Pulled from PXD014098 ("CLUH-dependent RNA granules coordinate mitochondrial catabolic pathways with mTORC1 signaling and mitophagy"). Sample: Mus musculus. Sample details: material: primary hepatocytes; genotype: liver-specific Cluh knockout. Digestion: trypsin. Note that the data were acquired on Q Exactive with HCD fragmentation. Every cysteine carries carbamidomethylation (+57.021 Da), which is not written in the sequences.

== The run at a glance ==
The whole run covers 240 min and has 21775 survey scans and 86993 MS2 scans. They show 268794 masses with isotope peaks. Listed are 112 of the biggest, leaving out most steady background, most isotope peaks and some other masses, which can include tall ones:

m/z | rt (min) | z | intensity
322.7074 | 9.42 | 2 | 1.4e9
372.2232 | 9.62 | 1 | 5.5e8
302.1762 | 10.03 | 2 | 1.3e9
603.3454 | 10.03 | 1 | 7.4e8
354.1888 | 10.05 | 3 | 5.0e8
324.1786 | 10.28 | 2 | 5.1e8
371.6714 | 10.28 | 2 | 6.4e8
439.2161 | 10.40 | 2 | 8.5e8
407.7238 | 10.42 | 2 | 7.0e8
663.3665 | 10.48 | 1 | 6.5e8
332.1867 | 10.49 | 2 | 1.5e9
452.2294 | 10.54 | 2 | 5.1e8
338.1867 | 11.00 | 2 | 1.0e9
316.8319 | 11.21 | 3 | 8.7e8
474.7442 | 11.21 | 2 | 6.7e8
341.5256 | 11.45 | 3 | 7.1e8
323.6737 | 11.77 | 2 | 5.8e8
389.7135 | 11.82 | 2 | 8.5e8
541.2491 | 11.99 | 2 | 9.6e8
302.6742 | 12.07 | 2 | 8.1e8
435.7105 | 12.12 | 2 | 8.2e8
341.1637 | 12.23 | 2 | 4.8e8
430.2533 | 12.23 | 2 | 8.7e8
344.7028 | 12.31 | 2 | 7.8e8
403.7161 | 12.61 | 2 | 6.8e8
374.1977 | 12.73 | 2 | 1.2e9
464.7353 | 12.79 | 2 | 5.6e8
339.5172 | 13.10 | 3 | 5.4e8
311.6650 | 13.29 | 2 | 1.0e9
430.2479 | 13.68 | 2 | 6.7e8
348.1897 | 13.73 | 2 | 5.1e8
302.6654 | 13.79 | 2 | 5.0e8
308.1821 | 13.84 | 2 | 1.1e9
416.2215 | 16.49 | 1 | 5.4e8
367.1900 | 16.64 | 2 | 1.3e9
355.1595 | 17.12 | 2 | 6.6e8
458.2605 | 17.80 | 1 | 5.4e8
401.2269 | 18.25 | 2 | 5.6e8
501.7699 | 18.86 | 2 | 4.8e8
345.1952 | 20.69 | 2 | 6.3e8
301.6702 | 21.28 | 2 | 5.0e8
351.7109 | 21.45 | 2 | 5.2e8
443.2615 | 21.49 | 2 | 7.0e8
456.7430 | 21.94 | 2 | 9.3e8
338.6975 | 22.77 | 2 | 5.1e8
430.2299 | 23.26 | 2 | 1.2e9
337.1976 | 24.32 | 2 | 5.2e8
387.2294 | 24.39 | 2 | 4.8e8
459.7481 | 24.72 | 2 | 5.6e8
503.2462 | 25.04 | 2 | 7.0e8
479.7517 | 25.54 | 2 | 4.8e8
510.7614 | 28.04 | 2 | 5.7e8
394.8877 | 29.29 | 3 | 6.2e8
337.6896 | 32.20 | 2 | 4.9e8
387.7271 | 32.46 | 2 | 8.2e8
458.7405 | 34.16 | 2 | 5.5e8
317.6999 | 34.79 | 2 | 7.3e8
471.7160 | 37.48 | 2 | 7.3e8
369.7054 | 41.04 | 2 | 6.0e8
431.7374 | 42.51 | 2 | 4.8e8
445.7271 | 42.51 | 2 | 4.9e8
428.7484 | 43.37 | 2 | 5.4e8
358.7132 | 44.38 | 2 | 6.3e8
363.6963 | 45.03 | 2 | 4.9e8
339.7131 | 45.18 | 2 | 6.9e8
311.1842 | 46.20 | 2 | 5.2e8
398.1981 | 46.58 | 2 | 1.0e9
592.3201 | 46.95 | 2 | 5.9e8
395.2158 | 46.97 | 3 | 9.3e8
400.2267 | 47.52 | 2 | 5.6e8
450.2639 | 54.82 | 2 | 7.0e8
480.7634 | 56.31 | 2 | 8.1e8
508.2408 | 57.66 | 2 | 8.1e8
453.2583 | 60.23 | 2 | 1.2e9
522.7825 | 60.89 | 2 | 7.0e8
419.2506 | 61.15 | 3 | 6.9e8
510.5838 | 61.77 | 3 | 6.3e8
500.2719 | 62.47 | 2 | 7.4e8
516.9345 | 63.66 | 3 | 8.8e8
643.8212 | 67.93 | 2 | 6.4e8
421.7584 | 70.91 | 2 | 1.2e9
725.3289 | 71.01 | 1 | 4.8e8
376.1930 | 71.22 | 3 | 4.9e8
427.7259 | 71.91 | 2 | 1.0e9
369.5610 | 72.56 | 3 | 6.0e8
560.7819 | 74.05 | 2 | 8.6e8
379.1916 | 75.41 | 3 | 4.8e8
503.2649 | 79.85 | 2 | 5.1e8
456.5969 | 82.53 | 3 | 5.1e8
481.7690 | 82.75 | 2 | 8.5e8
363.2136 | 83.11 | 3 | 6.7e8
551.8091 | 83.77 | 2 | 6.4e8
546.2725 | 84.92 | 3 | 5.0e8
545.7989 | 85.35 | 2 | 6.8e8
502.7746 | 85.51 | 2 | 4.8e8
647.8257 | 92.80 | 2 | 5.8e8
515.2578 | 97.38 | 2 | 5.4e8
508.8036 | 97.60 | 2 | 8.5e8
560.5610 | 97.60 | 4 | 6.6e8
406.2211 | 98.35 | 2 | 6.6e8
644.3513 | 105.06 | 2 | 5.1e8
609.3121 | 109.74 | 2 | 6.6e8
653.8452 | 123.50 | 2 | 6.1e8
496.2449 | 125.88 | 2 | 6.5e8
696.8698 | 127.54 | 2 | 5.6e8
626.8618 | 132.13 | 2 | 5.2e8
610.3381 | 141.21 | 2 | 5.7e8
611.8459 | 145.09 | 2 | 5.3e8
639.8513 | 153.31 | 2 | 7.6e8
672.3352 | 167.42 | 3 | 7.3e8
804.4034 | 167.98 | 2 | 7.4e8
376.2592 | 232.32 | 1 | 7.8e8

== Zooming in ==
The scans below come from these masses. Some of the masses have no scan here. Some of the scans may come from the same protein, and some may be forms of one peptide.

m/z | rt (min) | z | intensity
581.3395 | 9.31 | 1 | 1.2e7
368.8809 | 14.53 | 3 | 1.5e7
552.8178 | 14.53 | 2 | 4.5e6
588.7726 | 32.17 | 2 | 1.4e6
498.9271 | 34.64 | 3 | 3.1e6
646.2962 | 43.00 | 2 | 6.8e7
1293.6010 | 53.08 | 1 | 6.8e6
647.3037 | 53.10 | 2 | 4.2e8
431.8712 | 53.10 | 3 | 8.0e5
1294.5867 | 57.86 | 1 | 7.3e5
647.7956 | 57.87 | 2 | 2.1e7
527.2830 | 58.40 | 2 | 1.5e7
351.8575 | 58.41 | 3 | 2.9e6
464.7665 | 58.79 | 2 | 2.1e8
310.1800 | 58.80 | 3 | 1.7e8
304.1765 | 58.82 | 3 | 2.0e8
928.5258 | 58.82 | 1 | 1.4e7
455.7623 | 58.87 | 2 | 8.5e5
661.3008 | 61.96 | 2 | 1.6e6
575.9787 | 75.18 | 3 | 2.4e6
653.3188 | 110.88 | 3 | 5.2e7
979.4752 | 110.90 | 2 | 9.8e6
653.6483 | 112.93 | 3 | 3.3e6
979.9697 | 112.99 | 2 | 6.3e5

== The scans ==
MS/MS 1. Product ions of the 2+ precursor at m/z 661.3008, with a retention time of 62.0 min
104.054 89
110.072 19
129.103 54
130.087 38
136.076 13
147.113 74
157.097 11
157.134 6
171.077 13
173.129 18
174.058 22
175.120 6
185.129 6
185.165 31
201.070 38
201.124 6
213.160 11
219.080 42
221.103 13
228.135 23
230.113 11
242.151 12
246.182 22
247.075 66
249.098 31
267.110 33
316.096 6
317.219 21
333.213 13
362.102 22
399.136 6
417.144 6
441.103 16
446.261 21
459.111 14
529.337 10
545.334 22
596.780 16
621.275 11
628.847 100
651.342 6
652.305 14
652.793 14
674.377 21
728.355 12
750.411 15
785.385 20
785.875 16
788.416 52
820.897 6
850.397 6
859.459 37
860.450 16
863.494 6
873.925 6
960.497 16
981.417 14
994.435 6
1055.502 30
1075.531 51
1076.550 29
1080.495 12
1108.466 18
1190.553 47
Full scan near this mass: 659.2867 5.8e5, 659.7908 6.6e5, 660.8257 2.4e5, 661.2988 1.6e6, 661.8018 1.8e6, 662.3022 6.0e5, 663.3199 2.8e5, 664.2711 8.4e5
Top hit: MDS(fo)TANEVEAVK (confidence 90%)
Source protein: Protein disulfide-isomerase (P4hb, P09103)
Ion assignments: 104.054 M immonium, 147.113 y1, 247.075 b2, 129.103 y1-H2O, 788.416 y7, 1075.531 y10, 1190.553 y11, 219.080 a2, 130.087 y1-NH3, 859.459 y8, 545.334 y5, 362.102 b3, 246.182 y2, 446.261 y4, 674.377 y6, 317.219 y3, 960.497 y9, 652.793 parent-NH3^2, 652.305 parent-H2O^2

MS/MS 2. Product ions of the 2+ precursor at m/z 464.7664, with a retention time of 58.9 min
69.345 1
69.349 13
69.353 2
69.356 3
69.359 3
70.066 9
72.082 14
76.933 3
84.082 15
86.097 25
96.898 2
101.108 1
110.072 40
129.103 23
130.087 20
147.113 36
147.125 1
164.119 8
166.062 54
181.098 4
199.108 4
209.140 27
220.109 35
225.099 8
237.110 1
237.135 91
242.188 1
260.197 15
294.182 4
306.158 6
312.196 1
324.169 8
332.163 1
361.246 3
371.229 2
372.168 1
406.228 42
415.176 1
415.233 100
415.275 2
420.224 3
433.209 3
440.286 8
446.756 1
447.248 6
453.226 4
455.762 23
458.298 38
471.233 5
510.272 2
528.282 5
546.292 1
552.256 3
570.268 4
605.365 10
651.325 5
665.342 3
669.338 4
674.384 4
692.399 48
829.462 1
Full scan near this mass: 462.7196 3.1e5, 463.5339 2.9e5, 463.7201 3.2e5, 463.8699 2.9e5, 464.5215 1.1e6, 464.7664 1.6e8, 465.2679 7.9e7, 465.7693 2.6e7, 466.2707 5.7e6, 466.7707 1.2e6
Top hit: VHSFPTLK (confidence 99%)
Source protein: Protein disulfide-isomerase (P4hb, P09103)
Ion assignments: 415.233 y7^2, 237.135 b2, 692.399 y6, 406.228 y7-H2O^2, 110.072 H immonium, 458.298 y4, 147.113 y1, 209.140 a2, 86.097 L/I immonium, 455.762 parent-H2O^2, 129.103 y1-H2O, 130.087 y1-NH3, 260.197 y2, 84.082 K-NH3 immonium, 72.082 V immonium, 605.365 y5, 70.066 P immonium, 324.169 b3, 440.286 y4-H2O, 225.099 internal HS, 306.158 b3-H2O, 471.233 b4, 651.325 b6-H2O, 294.182 y5-H2O^2, 199.108 internal PT, 453.226 b4-H2O, 674.384 y6-H2O, 669.338 b6, 181.098 internal PT-H2O, 433.209 internal SFPT, 361.246 y3, 372.168 internal HSF, 829.462 y7, 242.188 y2-H2O, 332.163 internal SFP, 101.108 K immonium

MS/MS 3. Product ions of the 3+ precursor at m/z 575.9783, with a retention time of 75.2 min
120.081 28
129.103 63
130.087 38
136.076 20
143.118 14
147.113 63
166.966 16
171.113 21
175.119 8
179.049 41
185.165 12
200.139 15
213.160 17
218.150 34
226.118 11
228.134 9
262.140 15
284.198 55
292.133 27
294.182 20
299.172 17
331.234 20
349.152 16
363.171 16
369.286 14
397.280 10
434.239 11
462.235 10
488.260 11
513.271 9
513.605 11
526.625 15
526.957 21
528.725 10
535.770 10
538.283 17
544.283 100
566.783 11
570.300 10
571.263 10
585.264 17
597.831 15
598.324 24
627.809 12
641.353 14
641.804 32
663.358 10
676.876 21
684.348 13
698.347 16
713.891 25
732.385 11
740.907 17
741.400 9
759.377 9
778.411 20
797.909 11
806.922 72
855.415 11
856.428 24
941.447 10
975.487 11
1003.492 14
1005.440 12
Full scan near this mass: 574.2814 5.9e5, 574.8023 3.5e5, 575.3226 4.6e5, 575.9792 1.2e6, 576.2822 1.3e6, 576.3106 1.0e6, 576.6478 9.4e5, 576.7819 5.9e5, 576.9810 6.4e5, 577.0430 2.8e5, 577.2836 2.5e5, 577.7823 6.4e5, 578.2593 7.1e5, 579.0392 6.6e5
Top hit: LGETYKD(-h2o)HENIIIAK (confidence 60%); LGETYKDHE(-h2o)NIIIAK (confidence 20%); LGET(-h2o)YKDHENIIIAK (confidence 5%); other (confidence 15%)
Source protein: Protein disulfide-isomerase (P4hb, P09103)
Ion assignments, taking the likeliest candidate: 806.922 y14^2, 147.113 y1, 129.103 y1-H2O, 130.087 y1-NH3, 218.150 y2, 641.804 b11^2, 713.891 y12^2, 171.113 b2, 778.411 y13^2, 136.076 Y immonium, 331.234 y3, 585.264 b10^2, 538.283 y14^3, 698.347 b12^2, 200.139 y2-H2O, 143.118 a2, 797.909 y14-H2O^2, 570.300 parent-NH3^3, 663.358 y11^2

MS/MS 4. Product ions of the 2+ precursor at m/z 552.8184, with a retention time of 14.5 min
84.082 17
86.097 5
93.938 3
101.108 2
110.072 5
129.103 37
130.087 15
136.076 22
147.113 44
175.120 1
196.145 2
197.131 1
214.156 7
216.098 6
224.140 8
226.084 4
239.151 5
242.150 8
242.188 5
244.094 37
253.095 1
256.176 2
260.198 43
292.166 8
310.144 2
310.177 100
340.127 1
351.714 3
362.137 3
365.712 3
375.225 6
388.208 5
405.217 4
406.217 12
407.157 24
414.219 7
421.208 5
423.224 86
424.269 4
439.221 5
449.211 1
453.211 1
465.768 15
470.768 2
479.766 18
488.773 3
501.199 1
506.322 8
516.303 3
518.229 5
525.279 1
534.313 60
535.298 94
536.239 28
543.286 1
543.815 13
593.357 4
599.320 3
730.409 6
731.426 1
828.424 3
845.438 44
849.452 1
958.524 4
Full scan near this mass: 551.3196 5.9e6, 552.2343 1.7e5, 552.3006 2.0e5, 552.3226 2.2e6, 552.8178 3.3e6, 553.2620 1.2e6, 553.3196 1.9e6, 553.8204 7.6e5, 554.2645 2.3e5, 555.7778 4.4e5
Top hit: VRLHSHDIK (confidence 99%)
Source protein: Stromal cell-derived factor 2-like protein 1 (Sdf2l1, Q9ESP1)
Ion assignments: 423.224 b7^2, 147.113 y1, 845.438 b7, 260.198 y2, 129.103 y1-H2O, 479.766 b8^2, 84.082 K-NH3 immonium, 130.087 y1-NH3, 543.815 parent-H2O^2, 506.322 b4, 414.219 b7-H2O^2, 375.225 y3, 730.409 b6, 86.097 L/I immonium, 110.072 H immonium, 239.151 b2-NH3, 242.188 y2-H2O, 593.357 b5, 958.524 b8, 599.320 y5, 828.424 b7-NH3, 365.712 b6^2, 256.176 b2, 101.108 K immonium, 849.452 y7, 453.211 internal SHDI, 340.127 internal SHD

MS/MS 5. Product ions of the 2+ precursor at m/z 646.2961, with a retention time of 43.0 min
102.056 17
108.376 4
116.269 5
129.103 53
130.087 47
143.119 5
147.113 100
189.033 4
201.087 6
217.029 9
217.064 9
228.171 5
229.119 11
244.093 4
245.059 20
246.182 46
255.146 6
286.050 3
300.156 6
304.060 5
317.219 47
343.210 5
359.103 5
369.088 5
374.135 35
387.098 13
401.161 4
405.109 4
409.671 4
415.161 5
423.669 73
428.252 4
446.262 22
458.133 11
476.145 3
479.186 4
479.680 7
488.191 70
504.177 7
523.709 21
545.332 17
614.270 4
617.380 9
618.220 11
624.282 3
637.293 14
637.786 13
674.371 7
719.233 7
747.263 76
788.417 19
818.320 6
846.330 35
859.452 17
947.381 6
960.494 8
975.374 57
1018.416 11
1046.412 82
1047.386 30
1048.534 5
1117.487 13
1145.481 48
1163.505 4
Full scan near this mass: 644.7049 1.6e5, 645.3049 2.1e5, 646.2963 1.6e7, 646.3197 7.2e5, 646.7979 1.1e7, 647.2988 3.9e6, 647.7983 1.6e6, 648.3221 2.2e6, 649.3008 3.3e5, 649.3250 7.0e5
Compared with scan 1, the neutral mass is about 30.01 Da lighter. The peaks in common include that scan's y2, y3, y4, y5, y6, y7, y8 and y9.
Top hit: M(ox)D(-h2o)STANEVEAVK (confidence 85%); other (confidence 15%)
Source protein: Protein disulfide-isomerase (P4hb, P09103)
Ion assignments: 147.113 y1, 1046.412 b10, 747.263 b7, 975.374 b9, 129.103 y1-H2O, 1145.481 b11, 317.219 y3, 130.087 y1-NH3, 246.182 y2, 846.330 b8, 446.262 y4, 245.059 b2, 788.417 y7, 859.452 y8, 545.332 y5, 102.056 E immonium, 637.293 parent-H2O^2, 1117.487 a11, 637.786 parent-NH3^2, 618.220 b6, 1018.416 a10, 229.119 internal EV, 217.064 a2, 960.494 y9, 504.177 b5, 674.371 y6, 201.087 internal EA, 947.381 a9, 300.156 internal VEA, 228.171 y2-H2O, 428.252 y4-H2O, 244.093 internal NE

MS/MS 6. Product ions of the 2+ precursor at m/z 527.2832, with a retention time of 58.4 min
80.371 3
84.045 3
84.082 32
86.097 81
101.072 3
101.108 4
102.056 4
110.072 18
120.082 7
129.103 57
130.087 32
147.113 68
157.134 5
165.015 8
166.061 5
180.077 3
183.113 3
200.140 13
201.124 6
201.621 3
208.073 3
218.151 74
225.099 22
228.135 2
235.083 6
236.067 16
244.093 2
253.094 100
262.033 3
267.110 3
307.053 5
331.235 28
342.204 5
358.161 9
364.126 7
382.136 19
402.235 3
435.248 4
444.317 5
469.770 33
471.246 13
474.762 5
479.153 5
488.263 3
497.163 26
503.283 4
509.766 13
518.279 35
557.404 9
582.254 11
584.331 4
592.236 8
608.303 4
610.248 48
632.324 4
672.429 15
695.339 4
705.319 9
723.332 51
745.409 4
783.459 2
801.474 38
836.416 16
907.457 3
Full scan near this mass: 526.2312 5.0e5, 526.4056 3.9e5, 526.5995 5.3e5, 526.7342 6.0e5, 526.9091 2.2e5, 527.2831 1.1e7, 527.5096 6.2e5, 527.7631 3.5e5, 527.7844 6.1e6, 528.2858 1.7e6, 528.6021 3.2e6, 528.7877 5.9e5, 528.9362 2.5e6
Top hit: DHEN(deam)IIIAK (confidence 99%)
Source protein: Protein disulfide-isomerase (P4hb, P09103)
Ion assignments: 253.094 b2, 86.097 L/I immonium, 218.151 y2, 147.113 y1, 129.103 y1-H2O, 723.332 b6, 610.248 b5, 801.474 y7, 518.279 parent-H2O^2, 469.770 y8^2, 84.082 K-NH3 immonium, 130.087 y1-NH3, 331.235 y3, 497.163 b4, 225.099 a2, 382.136 b3, 110.072 H immonium, 836.416 b7, 672.429 y6, 200.140 y2-H2O, 471.246 internal EN(deam)II, 582.254 a5, 705.319 b6-H2O, 358.161 internal EN(deam)I, 557.404 y5, 592.236 b5-H2O, 364.126 b3-H2O, 235.083 b2-H2O, 201.124 y2-NH3, 342.204 internal N(deam)II, 444.317 y4, 479.153 b4-H2O, 695.339 a6, 101.108 K immonium, 102.056 E immonium, 84.045 E-H2O immonium, 267.110 internal HE, 907.457 b8, 783.459 y7-H2O

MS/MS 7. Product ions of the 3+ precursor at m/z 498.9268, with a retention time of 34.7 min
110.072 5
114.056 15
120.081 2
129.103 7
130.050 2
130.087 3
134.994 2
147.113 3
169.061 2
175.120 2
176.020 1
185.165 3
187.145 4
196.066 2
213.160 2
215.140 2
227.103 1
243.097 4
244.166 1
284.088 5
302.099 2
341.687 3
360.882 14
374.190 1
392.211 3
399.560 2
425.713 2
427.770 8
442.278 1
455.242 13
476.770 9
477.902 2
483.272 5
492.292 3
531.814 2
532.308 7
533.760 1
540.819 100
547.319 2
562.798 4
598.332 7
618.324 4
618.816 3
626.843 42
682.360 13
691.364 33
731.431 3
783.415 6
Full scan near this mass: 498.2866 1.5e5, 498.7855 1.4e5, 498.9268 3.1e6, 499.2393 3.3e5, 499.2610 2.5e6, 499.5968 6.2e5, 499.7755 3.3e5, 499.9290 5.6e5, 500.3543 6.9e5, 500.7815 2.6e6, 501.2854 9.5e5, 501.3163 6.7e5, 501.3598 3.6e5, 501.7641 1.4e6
Top hit: unknown

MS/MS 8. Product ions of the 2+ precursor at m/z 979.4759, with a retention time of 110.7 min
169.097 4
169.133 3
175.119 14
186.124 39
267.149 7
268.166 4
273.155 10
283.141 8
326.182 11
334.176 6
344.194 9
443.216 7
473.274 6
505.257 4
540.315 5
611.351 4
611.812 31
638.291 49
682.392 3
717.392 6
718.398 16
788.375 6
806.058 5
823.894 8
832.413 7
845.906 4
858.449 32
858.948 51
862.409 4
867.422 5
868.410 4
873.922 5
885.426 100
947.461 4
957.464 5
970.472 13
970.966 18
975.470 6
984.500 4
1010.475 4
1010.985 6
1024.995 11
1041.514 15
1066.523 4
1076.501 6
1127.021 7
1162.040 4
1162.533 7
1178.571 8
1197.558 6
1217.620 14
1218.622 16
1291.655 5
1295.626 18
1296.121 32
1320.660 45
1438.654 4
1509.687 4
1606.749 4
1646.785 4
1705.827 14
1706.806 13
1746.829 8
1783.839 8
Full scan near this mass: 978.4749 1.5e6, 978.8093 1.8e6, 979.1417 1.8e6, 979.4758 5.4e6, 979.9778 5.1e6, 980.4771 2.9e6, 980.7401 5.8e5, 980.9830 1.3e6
Top hit: FFPASADRTVIDYNGER (confidence 90%)
Source protein: Protein disulfide-isomerase (P4hb, P09103)
Ion assignments: 638.291 y5, 1320.660 b12, 611.812 y10^2, 970.966 parent-NH3^2, 175.119 y1, 970.472 parent-H2O^2, 823.894 y15-NH3^2, 1783.839 b16, 832.413 y15^2, 267.149 a2, 975.470 b9-H2O, 1066.523 y9, 947.461 y8-H2O, 1646.785 y15-NH3
Likely also present: ASGKPVAATMCIGPEGDLHGVPPGECAVR, 3+, precursor 978.47. Ions: 344.194 b4, 505.257 y4, 540.315 b6, 611.351 b7, 682.392 b8, 788.375 y7, 885.426 y8, 984.500 y9, 1041.514 y10, 1178.571 y11, 1291.655 y12, 1746.829 y17

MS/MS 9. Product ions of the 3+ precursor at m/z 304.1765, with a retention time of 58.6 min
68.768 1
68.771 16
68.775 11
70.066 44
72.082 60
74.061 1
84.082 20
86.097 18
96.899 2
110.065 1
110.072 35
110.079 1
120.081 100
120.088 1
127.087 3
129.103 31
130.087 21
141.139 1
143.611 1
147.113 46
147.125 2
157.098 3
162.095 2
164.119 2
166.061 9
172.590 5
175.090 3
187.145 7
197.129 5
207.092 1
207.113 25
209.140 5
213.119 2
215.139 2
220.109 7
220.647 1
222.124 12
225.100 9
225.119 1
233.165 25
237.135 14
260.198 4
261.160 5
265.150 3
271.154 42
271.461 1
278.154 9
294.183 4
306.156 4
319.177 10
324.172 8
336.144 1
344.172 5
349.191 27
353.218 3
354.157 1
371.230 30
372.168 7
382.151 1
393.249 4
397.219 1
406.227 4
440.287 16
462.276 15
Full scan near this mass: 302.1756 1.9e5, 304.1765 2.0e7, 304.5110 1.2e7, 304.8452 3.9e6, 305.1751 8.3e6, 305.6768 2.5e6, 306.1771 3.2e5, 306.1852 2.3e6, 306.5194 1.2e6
Against scan 2, this peptide measures about 18.01 Da lighter. The peaks in common include scan 2's b2, y1 and y2. Moved by the same mass, divided by the ion's charge: that scan's y4 to 440.287, y7^2 to 406.227.
Top hit: VHSFPT(-h2o)LK (confidence 85%); other (confidence 15%)
Source protein: Protein disulfide-isomerase (P4hb, P09103)
Ion assignments: 120.081 F immonium, 72.082 V immonium, 147.113 y1, 70.066 P immonium, 271.154 y7^3, 110.072 H immonium, 129.103 y1-H2O, 130.087 y1-NH3, 84.082 K-NH3 immonium, 86.097 L/I immonium, 440.287 y4, 237.135 b2, 225.100 internal HS, 372.168 internal HSF, 197.129 internal T(-h2o)L, 209.140 a2, 406.227 y7^2, 260.198 y2, 306.156 b3-H2O, 294.183 y5^2, 397.219 y7-H2O^2, 74.061 y1^2, 354.157 internal HSF-H2O, 110.065 b2-H2O^2, 220.647 y4^2

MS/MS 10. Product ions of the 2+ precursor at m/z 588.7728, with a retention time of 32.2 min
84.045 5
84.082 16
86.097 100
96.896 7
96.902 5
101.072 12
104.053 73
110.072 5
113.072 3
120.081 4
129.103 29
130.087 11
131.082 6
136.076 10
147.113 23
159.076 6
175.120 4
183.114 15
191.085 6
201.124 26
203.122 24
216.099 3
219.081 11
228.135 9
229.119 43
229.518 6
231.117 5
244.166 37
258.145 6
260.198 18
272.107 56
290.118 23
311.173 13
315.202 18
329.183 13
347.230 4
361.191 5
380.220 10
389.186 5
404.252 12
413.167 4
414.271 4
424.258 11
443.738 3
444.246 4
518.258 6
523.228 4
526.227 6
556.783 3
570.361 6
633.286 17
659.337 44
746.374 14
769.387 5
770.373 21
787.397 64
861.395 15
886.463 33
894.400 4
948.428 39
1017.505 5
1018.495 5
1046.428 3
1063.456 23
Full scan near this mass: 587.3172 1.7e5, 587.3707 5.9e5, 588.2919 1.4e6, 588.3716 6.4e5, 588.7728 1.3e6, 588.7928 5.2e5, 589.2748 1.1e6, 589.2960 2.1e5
Top hit: IDSDLDNEQK (confidence 99%)
Source protein: T-cell-specific guanine nucleotide triphosphate-binding protein 1 (Tgtp1, Q62293)
Ion assignments: 86.097 L/I immonium, 229.119 b2, 948.428 y8, 129.103 y1-H2O, 201.124 a2, 1063.456 y9, 147.113 y1, 633.286 y5, 84.082 K-NH3 immonium, 861.395 y7, 746.374 y6, 101.072 Q immonium, 130.087 y1-NH3, 258.145 y2-NH3, 518.258 y4, 84.045 E-H2O immonium, 413.167 b4-H2O, 523.228 y9-H2O^2, 1046.428 y9-NH3
Likely also present: ASMVQSQEAPK, 2+, precursor 588.29. Ions: 159.076 b2, 244.166 y2, 290.118 b3, 315.202 y3, 389.186 b4, 444.246 y4, 659.337 y6, 787.397 y7, 886.463 y8, 1017.505 y9

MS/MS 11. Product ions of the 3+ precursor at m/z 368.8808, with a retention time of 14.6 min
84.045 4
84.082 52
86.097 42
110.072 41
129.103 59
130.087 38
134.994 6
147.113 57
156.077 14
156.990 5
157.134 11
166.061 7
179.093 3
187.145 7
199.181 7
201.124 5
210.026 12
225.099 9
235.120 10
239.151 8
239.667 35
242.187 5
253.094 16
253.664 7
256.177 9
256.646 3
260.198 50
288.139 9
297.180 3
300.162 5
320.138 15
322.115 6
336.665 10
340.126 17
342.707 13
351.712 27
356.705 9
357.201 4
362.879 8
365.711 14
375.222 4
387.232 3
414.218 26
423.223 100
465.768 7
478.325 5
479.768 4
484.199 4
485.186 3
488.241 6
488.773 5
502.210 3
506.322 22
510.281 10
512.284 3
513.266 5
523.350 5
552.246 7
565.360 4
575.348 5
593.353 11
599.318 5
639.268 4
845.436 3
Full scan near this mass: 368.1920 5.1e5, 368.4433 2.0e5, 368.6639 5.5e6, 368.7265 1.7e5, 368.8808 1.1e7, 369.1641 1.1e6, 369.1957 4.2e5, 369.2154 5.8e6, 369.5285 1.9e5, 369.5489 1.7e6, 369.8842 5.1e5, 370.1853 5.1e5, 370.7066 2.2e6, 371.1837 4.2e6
The same neutral mass as scan 4, in a different charge state and at about the same time. The peaks in common include scan 4's b6^2, b7, b7^2, b8^2, y1, y2, y3 and y5.
Top hit: VRLHSHDIK (confidence 99%)
Source protein: Stromal cell-derived factor 2-like protein 1 (Sdf2l1, Q9ESP1)
Ion assignments: 423.223 b7^2, 129.103 y1-H2O, 147.113 y1, 84.082 K-NH3 immonium, 260.198 y2, 86.097 L/I immonium, 110.072 H immonium, 130.087 y1-NH3, 414.218 b7-H2O^2, 506.322 b4, 340.126 internal SHD, 253.094 internal HD, 365.711 b6^2, 593.353 b5, 356.705 b6-H2O^2, 256.177 b2, 225.099 internal HS, 239.151 b2-NH3, 362.879 parent-H2O^3, 253.664 b4^2, 322.115 internal SHD-H2O, 478.325 a4, 242.187 y2-H2O, 599.318 y5, 575.348 b5-H2O, 300.162 y5^2, 479.768 b8^2, 565.360 a5, 375.222 y3, 297.180 b5^2, 512.284 y4, 256.646 y4^2, 845.436 b7

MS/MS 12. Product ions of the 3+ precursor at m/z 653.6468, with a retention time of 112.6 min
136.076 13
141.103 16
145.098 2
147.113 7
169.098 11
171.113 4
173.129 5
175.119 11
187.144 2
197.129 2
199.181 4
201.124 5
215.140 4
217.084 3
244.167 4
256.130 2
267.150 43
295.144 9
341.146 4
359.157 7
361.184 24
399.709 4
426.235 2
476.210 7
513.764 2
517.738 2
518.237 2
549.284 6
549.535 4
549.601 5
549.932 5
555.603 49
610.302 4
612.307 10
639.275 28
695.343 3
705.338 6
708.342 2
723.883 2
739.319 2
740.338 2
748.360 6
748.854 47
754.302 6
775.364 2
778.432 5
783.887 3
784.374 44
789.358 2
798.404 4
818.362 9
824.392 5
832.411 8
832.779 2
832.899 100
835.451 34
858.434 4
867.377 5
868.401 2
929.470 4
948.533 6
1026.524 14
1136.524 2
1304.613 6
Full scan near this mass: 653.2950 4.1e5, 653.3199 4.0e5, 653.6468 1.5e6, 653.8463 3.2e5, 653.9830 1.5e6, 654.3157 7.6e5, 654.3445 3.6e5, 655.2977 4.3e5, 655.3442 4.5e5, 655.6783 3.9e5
Against scan 8, this peptide measures about 0.98 Da heavier. The peaks in common include scan 8's y1. Moved by the same mass, divided by the ion's charge: that scan's y5 to 639.275, y10^2 to 612.307, y15^2 to 832.899.
Top hit: FFPASADRTVIDYN(deam)GER (confidence 99%)
Source protein: Protein disulfide-isomerase (P4hb, P09103)
Ion assignments: 832.899 y15^2, 555.603 y15^3, 748.854 y13^2, 784.374 y14^2, 267.150 a2, 639.275 y5, 361.184 y3, 141.103 internal PA-CO, 136.076 Y immonium, 175.119 y1, 169.098 internal PA, 612.307 y10^2, 295.144 b2, 476.210 y4, 705.338 y12^2, 754.302 y6, 201.124 internal TV, 173.129 internal TV-CO, 824.392 y15-NH3^2, 256.130 internal PAS, 740.338 y13-NH3^2, 775.364 y14-H2O^2

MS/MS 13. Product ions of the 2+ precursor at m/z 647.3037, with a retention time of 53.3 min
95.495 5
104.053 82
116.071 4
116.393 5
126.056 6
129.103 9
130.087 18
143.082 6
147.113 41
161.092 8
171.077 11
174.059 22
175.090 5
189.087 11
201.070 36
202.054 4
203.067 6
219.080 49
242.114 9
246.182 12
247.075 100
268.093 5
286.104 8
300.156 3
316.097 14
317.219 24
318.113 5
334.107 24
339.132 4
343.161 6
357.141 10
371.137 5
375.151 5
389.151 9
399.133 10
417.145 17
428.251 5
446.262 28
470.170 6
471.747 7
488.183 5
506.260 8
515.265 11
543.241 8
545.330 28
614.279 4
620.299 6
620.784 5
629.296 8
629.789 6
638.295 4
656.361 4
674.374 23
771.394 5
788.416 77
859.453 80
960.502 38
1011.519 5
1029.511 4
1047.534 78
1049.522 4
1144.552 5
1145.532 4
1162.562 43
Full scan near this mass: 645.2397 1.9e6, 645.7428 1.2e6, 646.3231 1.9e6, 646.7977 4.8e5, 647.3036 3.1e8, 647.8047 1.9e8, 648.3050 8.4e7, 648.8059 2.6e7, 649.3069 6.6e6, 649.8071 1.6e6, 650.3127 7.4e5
Against scan 1, the neutral mass is about 27.99 Da lighter. Recurring here: scan 1's y2, y3, y4, y5, y6, y7, y8 and y9. Shifted by that mass: that scan's b3 to 334.107, y10 to 1047.534, y11 to 1162.562.
Top hit: MDSTANEVEAVK (confidence 99%)
Source protein: Protein disulfide-isomerase (P4hb, P09103)
Ion assignments: 247.075 b2, 104.053 M immonium, 859.453 y8, 1047.534 y10, 788.416 y7, 219.080 a2, 1162.562 y11, 147.113 y1, 960.502 y9, 545.330 y5, 446.262 y4, 317.219 y3, 334.107 b3, 674.374 y6, 130.087 y1-NH3, 417.145 b4-H2O, 316.097 b3-H2O, 246.182 y2, 171.077 internal ST-H2O, 515.265 y10-H2O^2, 189.087 internal ST, 129.103 y1-H2O, 161.092 internal ST-CO, 471.747 y9-H2O^2, 343.161 internal NEV, 203.067 internal DS, 1144.552 y11-H2O, 375.151 internal DSTA, 488.183 b5-H2O, 771.394 y7-NH3, 428.251 y4-H2O, 656.361 y6-H2O, 1145.532 y11-NH3, 638.295 parent-H2O^2, 300.156 internal VEA

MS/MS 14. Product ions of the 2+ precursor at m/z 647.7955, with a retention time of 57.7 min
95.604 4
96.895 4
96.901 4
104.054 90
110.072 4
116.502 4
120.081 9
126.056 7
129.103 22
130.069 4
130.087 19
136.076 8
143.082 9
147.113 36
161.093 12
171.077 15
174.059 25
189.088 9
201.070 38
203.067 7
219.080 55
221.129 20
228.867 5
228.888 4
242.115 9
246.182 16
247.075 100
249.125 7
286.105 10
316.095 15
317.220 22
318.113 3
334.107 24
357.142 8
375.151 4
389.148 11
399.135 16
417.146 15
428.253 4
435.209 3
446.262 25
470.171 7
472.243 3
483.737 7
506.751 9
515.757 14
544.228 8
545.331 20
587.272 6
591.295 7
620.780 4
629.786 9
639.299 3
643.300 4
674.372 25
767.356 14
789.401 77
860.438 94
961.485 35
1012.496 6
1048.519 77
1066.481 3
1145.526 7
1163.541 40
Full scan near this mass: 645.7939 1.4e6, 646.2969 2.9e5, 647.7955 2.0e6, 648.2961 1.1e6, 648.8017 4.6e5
Compared with scan 13, this peptide measures about 0.98 Da heavier. The peaks in common include scan 13's b2, b3, y1, y2, y3, y4, y5 and y6. Moved by the same mass: that scan's y7 to 789.401, y8 to 860.438, y9 to 961.485, y10 to 1048.519, y11 to 1163.541.
Top hit: MDSTAN(deam)EVEAVK (confidence 99%)
Source protein: Protein disulfide-isomerase (P4hb, P09103)
Ion assignments: 247.075 b2, 860.438 y8, 104.054 M immonium, 1048.519 y10, 789.401 y7, 219.080 a2, 1163.541 y11, 147.113 y1, 961.485 y9, 446.262 y4, 674.372 y6, 334.107 b3, 129.103 y1-H2O, 317.220 y3, 545.331 y5, 130.087 y1-NH3, 246.182 y2, 171.077 internal ST-H2O, 316.095 b3-H2O, 417.146 b4-H2O, 515.757 y10-H2O^2, 161.093 internal ST-CO, 189.088 internal ST, 1145.526 y11-H2O, 203.067 internal DS, 375.151 internal DSTA, 428.253 y4-H2O, 472.243 y9-H2O^2

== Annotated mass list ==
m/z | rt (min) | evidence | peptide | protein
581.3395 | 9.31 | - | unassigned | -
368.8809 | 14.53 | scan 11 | VRLHSHDIK | Sdf2l1
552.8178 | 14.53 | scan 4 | VRLHSHDIK | Sdf2l1
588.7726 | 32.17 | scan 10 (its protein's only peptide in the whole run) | IDSDLDNEQK | Tgtp1 (rests on one peptide)
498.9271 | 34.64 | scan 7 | unassigned | -
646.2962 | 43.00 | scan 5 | M(ox)D(-h2o)STANEVEAVK | P4hb
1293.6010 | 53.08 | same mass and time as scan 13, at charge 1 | MDSTANEVEAVK | P4hb
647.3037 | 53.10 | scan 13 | MDSTANEVEAVK | P4hb
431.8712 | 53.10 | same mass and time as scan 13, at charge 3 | MDSTANEVEAVK | P4hb
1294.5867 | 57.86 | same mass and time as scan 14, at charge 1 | MDSTAN(deam)EVEAVK | P4hb
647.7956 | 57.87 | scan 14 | MDSTAN(deam)EVEAVK | P4hb
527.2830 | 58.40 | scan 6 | DHEN(deam)IIIAK | P4hb
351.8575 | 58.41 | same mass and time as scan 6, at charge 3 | DHEN(deam)IIIAK | P4hb
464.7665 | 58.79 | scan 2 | VHSFPTLK | P4hb
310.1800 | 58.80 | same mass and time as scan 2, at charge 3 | VHSFPTLK | P4hb
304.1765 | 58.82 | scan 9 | VHSFPT(-h2o)LK | P4hb
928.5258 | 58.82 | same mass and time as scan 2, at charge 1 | VHSFPTLK | P4hb
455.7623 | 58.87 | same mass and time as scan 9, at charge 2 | VHSFPT(-h2o)LK | P4hb
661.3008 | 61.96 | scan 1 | MDS(fo)TANEVEAVK | P4hb
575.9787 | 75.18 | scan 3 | LGETYKD(-h2o)HENIIIAK (site uncertain) | P4hb
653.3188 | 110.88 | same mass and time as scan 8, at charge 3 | FFPASADRTVIDYNGER | P4hb
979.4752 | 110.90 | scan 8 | FFPASADRTVIDYNGER | P4hb
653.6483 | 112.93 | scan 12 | FFPASADRTVIDYN(deam)GER | P4hb
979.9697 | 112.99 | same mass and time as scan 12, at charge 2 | FFPASADRTVIDYN(deam)GER | P4hb

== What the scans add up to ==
- Scans 1, 2, 3, 5, 6, 8, 9, 12, 13 and 14: 5 peptides of Protein disulfide-isomerase (P4hb, P09103). These scans cover residues 412-463 of its 509 residues.